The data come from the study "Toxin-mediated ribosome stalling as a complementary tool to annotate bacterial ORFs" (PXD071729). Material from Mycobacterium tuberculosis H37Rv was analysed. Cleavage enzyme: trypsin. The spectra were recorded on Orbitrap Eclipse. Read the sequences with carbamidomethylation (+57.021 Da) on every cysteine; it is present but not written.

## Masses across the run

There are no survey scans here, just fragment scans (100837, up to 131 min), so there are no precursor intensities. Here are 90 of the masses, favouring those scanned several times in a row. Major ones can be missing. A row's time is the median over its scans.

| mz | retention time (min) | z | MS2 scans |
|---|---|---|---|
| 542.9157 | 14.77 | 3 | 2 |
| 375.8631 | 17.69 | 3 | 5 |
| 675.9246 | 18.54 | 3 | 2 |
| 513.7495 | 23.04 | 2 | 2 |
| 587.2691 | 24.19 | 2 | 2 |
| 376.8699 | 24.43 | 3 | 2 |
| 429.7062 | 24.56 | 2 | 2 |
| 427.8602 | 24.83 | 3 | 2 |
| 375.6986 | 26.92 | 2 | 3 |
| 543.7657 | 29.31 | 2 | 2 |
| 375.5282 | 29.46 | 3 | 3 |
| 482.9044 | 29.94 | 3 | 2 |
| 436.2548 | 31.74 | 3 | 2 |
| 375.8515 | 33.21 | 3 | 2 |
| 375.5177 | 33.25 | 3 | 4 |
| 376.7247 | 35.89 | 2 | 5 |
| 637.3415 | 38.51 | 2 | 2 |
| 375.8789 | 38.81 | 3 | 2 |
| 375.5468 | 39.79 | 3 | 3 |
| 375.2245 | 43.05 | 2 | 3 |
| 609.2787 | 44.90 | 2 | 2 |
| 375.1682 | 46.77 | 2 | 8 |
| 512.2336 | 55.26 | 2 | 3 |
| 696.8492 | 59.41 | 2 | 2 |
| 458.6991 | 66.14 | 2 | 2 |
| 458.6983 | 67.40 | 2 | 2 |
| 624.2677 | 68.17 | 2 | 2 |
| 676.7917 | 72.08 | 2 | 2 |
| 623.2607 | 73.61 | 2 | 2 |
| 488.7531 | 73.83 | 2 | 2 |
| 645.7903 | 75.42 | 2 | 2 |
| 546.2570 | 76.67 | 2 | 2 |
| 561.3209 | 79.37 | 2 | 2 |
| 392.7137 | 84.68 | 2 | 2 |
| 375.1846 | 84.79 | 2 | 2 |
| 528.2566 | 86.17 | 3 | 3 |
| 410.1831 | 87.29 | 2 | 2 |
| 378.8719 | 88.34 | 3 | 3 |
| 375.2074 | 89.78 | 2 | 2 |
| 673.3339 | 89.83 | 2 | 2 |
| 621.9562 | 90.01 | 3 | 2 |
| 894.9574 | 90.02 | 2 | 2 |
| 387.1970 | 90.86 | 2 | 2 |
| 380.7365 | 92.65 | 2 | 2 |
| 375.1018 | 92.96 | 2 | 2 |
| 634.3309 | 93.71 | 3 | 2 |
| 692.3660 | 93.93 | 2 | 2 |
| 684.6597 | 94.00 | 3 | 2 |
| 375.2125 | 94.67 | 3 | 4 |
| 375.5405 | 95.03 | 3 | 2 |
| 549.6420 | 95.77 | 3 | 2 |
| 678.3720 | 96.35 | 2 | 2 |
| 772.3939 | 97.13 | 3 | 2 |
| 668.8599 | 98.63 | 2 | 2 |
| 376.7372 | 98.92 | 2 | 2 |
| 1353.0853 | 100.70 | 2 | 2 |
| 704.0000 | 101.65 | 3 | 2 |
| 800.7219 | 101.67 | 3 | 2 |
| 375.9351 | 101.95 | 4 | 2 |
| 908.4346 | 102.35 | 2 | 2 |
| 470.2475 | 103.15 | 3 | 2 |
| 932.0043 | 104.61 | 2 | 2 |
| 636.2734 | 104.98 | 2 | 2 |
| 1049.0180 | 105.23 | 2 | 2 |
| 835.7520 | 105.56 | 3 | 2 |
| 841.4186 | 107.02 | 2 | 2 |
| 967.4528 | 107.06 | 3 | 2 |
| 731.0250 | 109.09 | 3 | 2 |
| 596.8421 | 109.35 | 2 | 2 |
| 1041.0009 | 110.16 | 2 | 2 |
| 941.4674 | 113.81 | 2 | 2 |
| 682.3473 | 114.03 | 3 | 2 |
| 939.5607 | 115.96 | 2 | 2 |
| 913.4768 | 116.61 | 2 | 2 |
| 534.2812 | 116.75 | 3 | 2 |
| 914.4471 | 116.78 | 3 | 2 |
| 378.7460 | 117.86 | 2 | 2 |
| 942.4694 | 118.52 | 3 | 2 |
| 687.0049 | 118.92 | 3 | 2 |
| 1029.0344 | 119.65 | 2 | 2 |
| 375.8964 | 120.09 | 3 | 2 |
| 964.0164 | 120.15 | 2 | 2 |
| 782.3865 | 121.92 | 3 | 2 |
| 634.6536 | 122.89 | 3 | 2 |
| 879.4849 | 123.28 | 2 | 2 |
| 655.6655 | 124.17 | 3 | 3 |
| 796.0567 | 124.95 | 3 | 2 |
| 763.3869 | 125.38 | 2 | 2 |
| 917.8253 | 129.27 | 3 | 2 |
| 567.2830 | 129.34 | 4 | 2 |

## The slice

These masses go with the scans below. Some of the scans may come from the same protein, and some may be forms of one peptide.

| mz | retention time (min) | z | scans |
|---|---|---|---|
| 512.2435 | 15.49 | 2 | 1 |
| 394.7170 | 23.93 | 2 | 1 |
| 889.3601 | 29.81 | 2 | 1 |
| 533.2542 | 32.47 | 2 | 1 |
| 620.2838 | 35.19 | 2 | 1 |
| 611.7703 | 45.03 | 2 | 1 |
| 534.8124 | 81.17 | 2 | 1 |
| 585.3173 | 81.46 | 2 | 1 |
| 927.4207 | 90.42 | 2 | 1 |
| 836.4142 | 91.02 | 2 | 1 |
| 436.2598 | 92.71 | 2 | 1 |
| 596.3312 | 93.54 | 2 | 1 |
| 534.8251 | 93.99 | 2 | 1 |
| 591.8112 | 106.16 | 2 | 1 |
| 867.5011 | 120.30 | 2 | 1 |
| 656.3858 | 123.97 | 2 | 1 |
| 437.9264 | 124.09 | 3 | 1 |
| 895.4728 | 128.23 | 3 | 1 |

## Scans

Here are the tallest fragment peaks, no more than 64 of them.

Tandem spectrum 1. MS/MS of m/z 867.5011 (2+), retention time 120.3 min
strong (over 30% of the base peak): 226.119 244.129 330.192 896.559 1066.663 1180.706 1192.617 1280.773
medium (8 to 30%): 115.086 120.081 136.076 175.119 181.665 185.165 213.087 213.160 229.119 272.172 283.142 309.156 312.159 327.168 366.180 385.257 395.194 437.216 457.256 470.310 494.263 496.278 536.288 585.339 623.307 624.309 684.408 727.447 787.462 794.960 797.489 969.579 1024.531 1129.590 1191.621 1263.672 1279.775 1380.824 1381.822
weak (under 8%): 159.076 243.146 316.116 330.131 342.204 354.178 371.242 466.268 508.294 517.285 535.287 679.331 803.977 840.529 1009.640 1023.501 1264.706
Likeliest peptide: AGPQTVNGLVLVDVVPR (prob. 99%)
From: Possible peroxidase BpoB (Non-haem peroxidase) (bpoB, O06575)
Matched peaks:
175.119  y1
226.119  b3
272.172  y2
283.142  int(GPQ)
309.156  int(PQT-18)
327.168  int(PQT)
354.178  b4
371.242  y3
437.216  b5-18
470.310  y4
536.288  b6-18
585.339  y5
684.408  y6
794.960  y15-17^2
797.489  y7
896.559  y8
1009.640  y9
1066.663  y10
1180.706  y11
1279.775  y12
1280.773  y12 13C
1380.824  y13
1381.822  y13 13C

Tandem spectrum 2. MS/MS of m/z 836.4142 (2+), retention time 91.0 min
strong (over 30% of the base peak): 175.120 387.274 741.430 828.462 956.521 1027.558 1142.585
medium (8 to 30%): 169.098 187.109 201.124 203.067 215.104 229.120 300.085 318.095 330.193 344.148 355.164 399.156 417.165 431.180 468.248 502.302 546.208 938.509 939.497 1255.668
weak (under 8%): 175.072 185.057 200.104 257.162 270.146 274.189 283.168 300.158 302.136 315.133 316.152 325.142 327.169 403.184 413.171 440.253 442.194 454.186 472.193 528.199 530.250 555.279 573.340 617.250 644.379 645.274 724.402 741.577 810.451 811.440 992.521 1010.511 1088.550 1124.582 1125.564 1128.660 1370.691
Likeliest peptide: VDSDLDAQSPAADLVR (prob. 99%)
From: RNA polymerase sigma factor SigB (sigB, P9WGI5)
Matched peaks:
169.098  int(PA)
175.072  int(DS-28)
175.120  y1
185.057  int(DS-18)
187.109  a2
200.104  int(AQ)
201.124  int(DL-28)
203.067  int(DS)
215.104  b2
229.120  int(DL)
257.162  y2-17
274.189  y2
300.085  int(DSD-18)
300.158  int(LDA)
302.136  b3
315.133  int(DAQ)
316.152  int(SDL)
318.095  int(DSD)
327.169  int(SPAA)
344.148  int(DLD)
355.164  int(PAAD)
387.274  y3
399.156  b4-18
417.165  b4
431.180  int(DSDL)
468.248  int(PAADL)
502.302  y4
530.250  b5
573.340  y5
644.379  y6
645.274  b6
724.402  y7-17
741.430  y7
810.451  y8-18
811.440  y8-17
828.462  y8
938.509  y9-18
939.497  y9-17
956.521  y9
1027.558  y10
1124.582  y11-18
1125.564  y11-17
1142.585  y11
1255.668  y12
1370.691  y13

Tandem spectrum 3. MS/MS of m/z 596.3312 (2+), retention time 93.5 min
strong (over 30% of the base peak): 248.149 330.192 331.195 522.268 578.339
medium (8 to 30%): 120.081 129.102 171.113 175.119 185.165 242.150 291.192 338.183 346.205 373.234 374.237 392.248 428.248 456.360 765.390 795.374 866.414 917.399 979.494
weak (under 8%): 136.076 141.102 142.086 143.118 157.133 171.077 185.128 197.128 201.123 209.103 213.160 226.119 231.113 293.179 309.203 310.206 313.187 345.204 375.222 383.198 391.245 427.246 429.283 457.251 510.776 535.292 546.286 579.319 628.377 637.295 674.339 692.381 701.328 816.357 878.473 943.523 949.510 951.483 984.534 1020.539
Likeliest peptide: VAAALKDPSYR via the M+1 peak (prob. 90%)
From: ESX-1 secretion system protein EccA1 (eccA1, P9WPH9)
Matched peaks:
136.076  Imm-Y
143.118  a2
171.113  b2
175.119  y1
242.150  b3
313.187  b4
338.183  y2
383.198  y6^2
427.246  b9^2
428.248  int(ALKD)
510.776  y9^2
522.268  y4
637.295  y5
765.390  y6
878.473  y7
949.510  y8
1020.539  y9

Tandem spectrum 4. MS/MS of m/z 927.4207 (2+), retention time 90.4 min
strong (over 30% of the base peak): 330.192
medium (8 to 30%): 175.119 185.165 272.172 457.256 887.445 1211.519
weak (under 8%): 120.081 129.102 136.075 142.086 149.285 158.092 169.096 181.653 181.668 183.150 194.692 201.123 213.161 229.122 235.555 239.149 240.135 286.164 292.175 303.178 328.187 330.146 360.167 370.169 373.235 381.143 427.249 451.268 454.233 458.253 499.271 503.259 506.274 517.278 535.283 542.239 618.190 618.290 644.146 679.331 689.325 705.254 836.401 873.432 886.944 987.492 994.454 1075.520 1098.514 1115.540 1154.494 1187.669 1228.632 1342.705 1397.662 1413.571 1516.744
Likeliest peptide: VLDLSDGCSAGGTDMVTR (prob. 99%)
From: CoA transferase (DSJ38_07685, A0AB73YIY3)
Matched peaks:
158.092  y1-17
175.119  y1
185.165  a2
213.161  b2
328.187  b3
506.274  y4
836.401  y8
994.454  y10
1154.494  y11
1211.519  y12
1413.571  y14

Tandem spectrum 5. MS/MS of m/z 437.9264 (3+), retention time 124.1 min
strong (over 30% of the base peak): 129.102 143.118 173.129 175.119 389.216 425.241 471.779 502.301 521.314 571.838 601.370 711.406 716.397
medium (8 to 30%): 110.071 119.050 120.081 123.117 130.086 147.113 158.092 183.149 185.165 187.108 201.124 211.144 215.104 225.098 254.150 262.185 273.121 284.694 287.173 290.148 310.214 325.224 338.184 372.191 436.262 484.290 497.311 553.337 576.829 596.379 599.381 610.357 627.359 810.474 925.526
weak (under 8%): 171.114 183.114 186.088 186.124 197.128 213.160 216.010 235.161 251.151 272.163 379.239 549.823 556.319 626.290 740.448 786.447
Likeliest peptide: TGKPLVDVIVDR (prob. 99%)
From: 6-phosphogluconate dehydrogenase, decarboxylating (gnd1, Q79FJ2)
Matched peaks:
158.092  y1-17
175.119  y1
273.121  y2-17
287.173  b3
290.148  y2
310.214  int(PLV)
372.191  y3-17
389.216  y3
425.241  int(PLVD)
484.290  y4-18
497.311  b5
502.301  y4
596.379  b6
601.370  y5
711.406  b7
716.397  y6
810.474  b8

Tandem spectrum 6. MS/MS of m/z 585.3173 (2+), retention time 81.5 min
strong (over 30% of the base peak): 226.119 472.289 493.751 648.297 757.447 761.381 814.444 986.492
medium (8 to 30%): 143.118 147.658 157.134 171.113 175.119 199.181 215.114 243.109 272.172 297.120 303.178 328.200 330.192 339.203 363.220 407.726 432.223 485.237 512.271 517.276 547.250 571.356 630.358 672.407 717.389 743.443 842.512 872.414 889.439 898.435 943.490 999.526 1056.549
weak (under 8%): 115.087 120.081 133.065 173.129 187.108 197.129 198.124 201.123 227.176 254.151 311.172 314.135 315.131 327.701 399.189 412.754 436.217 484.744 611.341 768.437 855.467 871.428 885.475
Likeliest peptide: LGGGAPSLAEAAR (prob. 99%)
From: Possible acyltransferase (Rv3816c, O07807)
Matched peaks:
143.118  a2
171.113  b2
175.119  y1
226.119  int(GAP)
243.109  int(GGGA)
407.726  y8^2
517.276  y5
630.358  y6
717.389  y7
814.444  y8
885.475  y9
999.526  y11
1056.549  y12
Another precursor seems to contribute: ALPQLTDEQR (2+), giving y2 303.178, y3 432.223, y4 547.250, y5 648.297, y6 761.381, y7 889.439, y8 986.492

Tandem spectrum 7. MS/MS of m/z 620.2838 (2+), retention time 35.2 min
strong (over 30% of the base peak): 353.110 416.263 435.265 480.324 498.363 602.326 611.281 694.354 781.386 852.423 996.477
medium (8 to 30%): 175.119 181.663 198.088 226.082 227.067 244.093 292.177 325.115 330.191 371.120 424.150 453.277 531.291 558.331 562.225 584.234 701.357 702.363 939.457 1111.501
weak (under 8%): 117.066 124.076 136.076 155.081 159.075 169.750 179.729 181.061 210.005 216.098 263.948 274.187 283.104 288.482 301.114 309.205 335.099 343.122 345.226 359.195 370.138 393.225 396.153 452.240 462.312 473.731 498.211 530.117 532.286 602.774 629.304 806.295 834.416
Likeliest peptide: QDGSASYDAAVR (prob. 99%)
From: Possible acyltransferase (Rv3816c, O07807)
Matched peaks:
136.076  Imm-Y
159.075  int(SA)
175.119  y1
216.098  a2
226.082  b2-18
227.067  b2-17
244.093  b2
274.187  y2
283.104  b3-18
301.114  b3
345.226  y3
370.138  b4-18
371.120  b4-17
416.263  y4
531.291  y5
611.281  prec-18^2
694.354  y6
781.386  y7
806.295  b8-18
834.416  y8-18
852.423  y8
939.457  y9
996.477  y10
1111.501  y11

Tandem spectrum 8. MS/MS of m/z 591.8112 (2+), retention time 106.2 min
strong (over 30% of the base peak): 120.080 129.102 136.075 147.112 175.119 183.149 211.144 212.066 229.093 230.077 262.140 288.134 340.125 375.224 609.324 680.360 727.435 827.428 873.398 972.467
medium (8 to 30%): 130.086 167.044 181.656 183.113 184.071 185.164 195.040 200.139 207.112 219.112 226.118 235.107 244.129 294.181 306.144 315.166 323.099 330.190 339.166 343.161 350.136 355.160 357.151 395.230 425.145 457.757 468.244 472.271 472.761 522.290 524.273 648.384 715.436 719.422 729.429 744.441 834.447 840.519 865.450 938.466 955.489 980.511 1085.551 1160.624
Likeliest peptide: no peptide assigned

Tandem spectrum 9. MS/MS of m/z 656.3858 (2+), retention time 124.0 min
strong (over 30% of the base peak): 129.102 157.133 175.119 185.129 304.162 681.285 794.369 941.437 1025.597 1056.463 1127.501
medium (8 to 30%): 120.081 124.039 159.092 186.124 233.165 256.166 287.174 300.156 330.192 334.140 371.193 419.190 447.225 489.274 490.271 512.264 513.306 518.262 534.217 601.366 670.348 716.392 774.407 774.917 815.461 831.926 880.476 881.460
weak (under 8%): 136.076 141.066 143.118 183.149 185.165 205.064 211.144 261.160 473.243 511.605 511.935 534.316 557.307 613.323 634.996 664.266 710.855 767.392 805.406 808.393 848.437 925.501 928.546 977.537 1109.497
Same neutral mass as scan 5, at another charge and at about the same time. The peaks in common include scan 5's b3, y1, y5 and y6.
Likeliest peptide: TGKPLVDVIVDR (prob. 90%)
From: 6-phosphogluconate dehydrogenase, decarboxylating (gnd1, Q79FJ2)
Matched peaks:
141.066  b2-18
175.119  y1
287.174  b3
513.306  y9^2
601.366  y5
716.392  y6
815.461  y7
928.546  y8
1025.597  y9

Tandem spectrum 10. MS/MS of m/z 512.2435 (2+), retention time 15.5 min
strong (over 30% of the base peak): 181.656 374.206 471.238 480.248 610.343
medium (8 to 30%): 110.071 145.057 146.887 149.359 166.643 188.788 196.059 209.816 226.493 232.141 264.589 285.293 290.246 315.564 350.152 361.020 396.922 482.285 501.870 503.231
Likeliest peptide: EM(+15.99)HQHLGR (prob. 98%)
From: RNA polymerase sigma factor SigB (sigB, P9WGI5)
Matched peaks:
110.071  Imm-H
232.141  y2
374.206  y6^2
482.285  y4
503.231  prec-18^2
610.343  y5

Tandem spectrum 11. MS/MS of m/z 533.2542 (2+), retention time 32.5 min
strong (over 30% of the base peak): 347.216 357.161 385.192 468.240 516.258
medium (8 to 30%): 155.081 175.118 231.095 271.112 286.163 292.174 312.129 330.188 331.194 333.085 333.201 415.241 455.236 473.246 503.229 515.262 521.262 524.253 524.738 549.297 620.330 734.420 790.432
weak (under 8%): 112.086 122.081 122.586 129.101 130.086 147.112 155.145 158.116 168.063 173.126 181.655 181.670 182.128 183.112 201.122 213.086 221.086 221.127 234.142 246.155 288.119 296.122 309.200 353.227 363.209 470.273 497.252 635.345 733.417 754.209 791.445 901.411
Likeliest peptide: CDGLAATTTR (prob. 90%)
From: Conserved hypothetical alanine rich protein (Rv2695, I6Y1I1)
Matched peaks:
112.086  Imm-R-17
175.118  y1
333.085  b3
524.738  prec-17^2
549.297  y5
620.330  y6
733.417  y7
790.432  y8

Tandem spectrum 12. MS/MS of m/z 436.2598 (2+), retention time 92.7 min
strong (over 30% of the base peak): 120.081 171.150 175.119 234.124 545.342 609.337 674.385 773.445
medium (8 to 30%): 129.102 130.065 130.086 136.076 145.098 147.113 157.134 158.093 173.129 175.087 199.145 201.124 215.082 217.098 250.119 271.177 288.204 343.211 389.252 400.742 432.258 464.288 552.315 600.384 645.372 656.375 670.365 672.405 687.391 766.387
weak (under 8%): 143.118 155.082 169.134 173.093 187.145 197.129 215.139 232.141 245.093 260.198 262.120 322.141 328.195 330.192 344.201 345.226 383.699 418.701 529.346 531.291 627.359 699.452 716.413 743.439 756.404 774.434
Likeliest peptide: LAGRGELR (prob. 90%)
From: Uncharacterized protein (ERS007739_02397, A0A916P850)
Matched peaks:
157.134  a2
158.093  y1-17
175.119  y1
271.177  y2-17
288.204  y2
344.201  y6^2
670.365  y6-17
687.391  y6
Another precursor seems to contribute: VVELSLGR (2+), giving b2 199.145, y2 232.141, y3 345.226, y4 432.258, y5 545.342, y6 674.385

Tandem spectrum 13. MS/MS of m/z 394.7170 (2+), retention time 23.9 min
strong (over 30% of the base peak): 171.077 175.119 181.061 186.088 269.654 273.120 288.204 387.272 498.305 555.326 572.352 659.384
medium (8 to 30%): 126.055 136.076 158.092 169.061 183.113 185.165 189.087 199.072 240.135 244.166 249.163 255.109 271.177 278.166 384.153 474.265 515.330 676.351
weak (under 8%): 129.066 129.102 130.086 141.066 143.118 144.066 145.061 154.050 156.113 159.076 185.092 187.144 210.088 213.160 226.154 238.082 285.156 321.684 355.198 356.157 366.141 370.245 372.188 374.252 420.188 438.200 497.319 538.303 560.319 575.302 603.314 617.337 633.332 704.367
Likeliest peptide: ESGQVIR (prob. 99%)
From: UPF0336 protein Rv0637 (Rv0637, P9WFJ9)
Matched peaks:
145.061  int(SG)
158.092  y1-17
175.119  y1
185.165  int(VI-28)
186.088  int(GQ)
189.087  a2
199.072  b2-18
213.160  int(VI)
255.109  int(SGQ-18)
271.177  y2-17
273.120  int(SGQ)
278.166  y5-17^2
285.156  int(GQV)
288.204  y2
321.684  y6-17^2
370.245  y3-17
372.188  int(SGQV)
384.153  b4-18
387.272  y3
497.319  y4-18
498.305  y4-17
515.330  y4
555.326  y5-17
572.352  y5
659.384  y6

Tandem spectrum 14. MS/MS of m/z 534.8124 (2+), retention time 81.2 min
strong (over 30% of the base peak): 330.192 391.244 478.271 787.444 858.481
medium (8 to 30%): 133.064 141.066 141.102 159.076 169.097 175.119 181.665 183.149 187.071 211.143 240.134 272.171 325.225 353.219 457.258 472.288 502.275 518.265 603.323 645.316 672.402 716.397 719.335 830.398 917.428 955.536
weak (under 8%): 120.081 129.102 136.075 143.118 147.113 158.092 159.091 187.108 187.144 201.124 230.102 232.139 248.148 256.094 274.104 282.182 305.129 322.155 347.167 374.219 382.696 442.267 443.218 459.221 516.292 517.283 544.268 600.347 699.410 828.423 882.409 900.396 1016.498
Likeliest peptide: LPAALTQAQR (prob. 99%)
From: 6-phosphogluconate dehydrogenase, decarboxylating (gnd1, Q79FJ2)
Matched peaks:
158.092  y1-17
175.119  y1
183.149  a2
211.143  b2
240.134  int(PAA)
282.182  b3
325.225  a4
353.219  b4
374.219  y3
478.271  y9^2
502.275  y4
603.323  y5
787.444  y7
858.481  y8
955.536  y9
Another precursor seems to contribute: GEAGTGDVSNATTHMR (3+), giving b2 187.071, y3 443.218, y4 544.268, y5 645.316, y7 830.398, y8 917.428, y9 1016.498

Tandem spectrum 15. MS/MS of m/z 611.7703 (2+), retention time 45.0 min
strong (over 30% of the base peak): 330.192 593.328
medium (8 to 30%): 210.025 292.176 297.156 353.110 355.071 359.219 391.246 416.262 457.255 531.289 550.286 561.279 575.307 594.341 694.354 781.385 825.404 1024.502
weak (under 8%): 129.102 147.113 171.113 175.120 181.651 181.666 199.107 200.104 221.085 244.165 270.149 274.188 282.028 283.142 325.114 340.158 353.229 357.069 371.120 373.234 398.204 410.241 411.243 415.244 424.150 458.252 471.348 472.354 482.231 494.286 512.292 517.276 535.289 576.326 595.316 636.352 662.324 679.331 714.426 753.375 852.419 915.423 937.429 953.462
Against scan 7, the neutral mass is about 17.03 Da lighter. Shared peaks include that scan's y1, y2, y4, y5, y6, y7 and y8.
Likeliest peptide: (-17.03)-QDGSASYDAAVR (prob. 99%)
From: Possible acyltransferase (Rv3816c, O07807)
Matched peaks:
175.120  y1
274.188  y2
353.110  b4-18
371.120  b4
416.262  y4
424.150  b5-18
531.289  y5
694.354  y6
781.385  y7
852.419  y8

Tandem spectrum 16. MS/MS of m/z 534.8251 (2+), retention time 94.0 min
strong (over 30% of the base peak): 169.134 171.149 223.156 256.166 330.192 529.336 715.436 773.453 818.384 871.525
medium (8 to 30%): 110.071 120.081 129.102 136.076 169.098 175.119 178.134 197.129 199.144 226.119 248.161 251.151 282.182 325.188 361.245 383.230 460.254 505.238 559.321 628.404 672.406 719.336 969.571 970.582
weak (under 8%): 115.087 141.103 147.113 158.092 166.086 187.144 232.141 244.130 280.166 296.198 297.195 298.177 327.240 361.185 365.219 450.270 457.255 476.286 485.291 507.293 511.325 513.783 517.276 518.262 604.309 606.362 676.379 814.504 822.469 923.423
Likeliest peptide: VPVTIVVGER (prob. 99%)
From: Possible acyltransferase (Rv3816c, O07807)
Matched peaks:
158.092  y1-17
169.134  a2
175.119  y1
197.129  b2
280.166  y5^2
296.198  b3
361.185  y3
460.254  y4
476.286  y9-18^2
485.291  y9^2
559.321  y5
672.406  y6
773.453  y7
969.571  y9
Another precursor seems to contribute: VVGVSVPAITK (2+), giving y1 147.113, b2 199.144, y2 248.161, b3 256.166, y3 361.245, y5 529.336, y6 628.404, y7 715.436, y8 814.504, y9 871.525

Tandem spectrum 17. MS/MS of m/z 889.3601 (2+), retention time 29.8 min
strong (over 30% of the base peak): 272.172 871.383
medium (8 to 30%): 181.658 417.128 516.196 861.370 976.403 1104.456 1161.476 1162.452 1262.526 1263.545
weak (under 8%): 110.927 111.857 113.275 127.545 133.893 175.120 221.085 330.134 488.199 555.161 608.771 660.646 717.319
Likeliest peptide: ADDDVTGQDGSGDGTDPR (prob. 99%)
From: Uncharacterized protein (ERS007679_04123, A0A0U0R8F5)
Matched peaks:
175.120  y1
272.172  y2
417.128  b4
488.199  a5
516.196  b5
717.319  y7
861.370  y9
976.403  y10
1104.456  y11
1161.476  y12
1262.526  y13

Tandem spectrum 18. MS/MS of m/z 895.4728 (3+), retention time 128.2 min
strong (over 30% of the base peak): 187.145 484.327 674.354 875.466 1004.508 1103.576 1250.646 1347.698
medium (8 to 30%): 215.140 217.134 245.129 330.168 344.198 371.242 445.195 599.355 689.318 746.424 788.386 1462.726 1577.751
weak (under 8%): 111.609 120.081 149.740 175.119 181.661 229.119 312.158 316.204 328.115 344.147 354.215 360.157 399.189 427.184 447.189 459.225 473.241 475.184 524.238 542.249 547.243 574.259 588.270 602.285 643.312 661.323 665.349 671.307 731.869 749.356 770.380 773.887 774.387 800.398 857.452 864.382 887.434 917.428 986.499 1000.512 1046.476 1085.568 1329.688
Likeliest peptide: VVSTAAQLGIPTPGFSSALSYYDALR (prob. 60%) / SELPDQLGEGVQIVGVARAMGMRNR via the M+1 peak (prob. 10%)
From: 6-phosphogluconate dehydrogenase, decarboxylating (gnd1, Q79FJ2), if the peptide is right
Matched peaks for the leading candidate:
120.081  Imm-F
175.119  y1
773.887  y14^2
774.387  y14^2 13C
800.398  y6
887.434  y7
1000.512  y8
Another precursor seems to contribute: TLDDPFVEEFDLPVR (2+), giving b2 215.140, b3 330.168, y3 371.242, b4 445.195, y4 484.327, b5 542.249, y5 599.355, b6 689.318, y6 746.424, b7 788.386, y7 875.466, b8 917.428, y8 1004.508, b9 1046.476, y9 1103.576, y10 1250.646, y11 1347.698, y12 1462.726, y13 1577.751

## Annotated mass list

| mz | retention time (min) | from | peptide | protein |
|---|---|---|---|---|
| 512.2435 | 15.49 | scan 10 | EM(+15.99)HQHLGR | sigB |
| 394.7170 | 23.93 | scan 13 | ESGQVIR | Rv0637 |
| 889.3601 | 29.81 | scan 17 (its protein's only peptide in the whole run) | ADDDVTGQDGSGDGTDPR | Uncharacterized protein (A0A0U0R8F5) (rests on one peptide) |
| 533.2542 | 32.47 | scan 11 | CDGLAATTTR | Conserved hypothetical alanine rich protein (I6Y1I1) |
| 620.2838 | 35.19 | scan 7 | QDGSASYDAAVR | Possible acyltransferase (O07807) |
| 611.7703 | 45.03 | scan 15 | (-17.03)-QDGSASYDAAVR | Possible acyltransferase (O07807) |
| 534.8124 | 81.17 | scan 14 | LPAALTQAQR | gnd1 |
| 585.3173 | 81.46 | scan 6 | LGGGAPSLAEAAR | Possible acyltransferase (O07807) |
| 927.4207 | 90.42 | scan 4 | VLDLSDGCSAGGTDMVTR | CoA transferase (A0AB73YIY3) |
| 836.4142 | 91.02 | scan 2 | VDSDLDAQSPAADLVR | sigB |
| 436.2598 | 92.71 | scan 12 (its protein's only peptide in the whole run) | LAGRGELR | Uncharacterized protein (A0A916P850) (rests on one peptide) |
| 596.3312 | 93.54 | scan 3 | VAAALKDPSYR via the M+1 peak | eccA1 |
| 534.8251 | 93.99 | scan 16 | VPVTIVVGER | Possible acyltransferase (O07807) |
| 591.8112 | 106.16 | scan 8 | unknown | - |
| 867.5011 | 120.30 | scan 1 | AGPQTVNGLVLVDVVPR | bpoB |
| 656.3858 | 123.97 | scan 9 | TGKPLVDVIVDR | gnd1 |
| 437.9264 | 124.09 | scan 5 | TGKPLVDVIVDR | gnd1 |
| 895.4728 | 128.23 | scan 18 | VVSTAAQLGIPTPGFSSALSYYDALR (uncertain) | gnd1, if the peptide is right |

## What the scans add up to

- Scans 2 and 10: 2 peptides of RNA polymerase sigma factor SigB (sigB, P9WGI5). These scans cover residues 13-28 and 180-187 of its 323 residues.
- Scans 5, 9 and 14: 2 peptides of 6-phosphogluconate dehydrogenase, decarboxylating (gnd1, Q79FJ2). These scans cover residues 255-266 and 446-455 of its 485 residues. Scan 18 may belong here too.
- Scans 6, 7, 15 and 16: 3 peptides of Possible acyltransferase (Rv3816c, O07807). These scans cover residues 94-105, 170-179 and 222-234 of its 259 residues.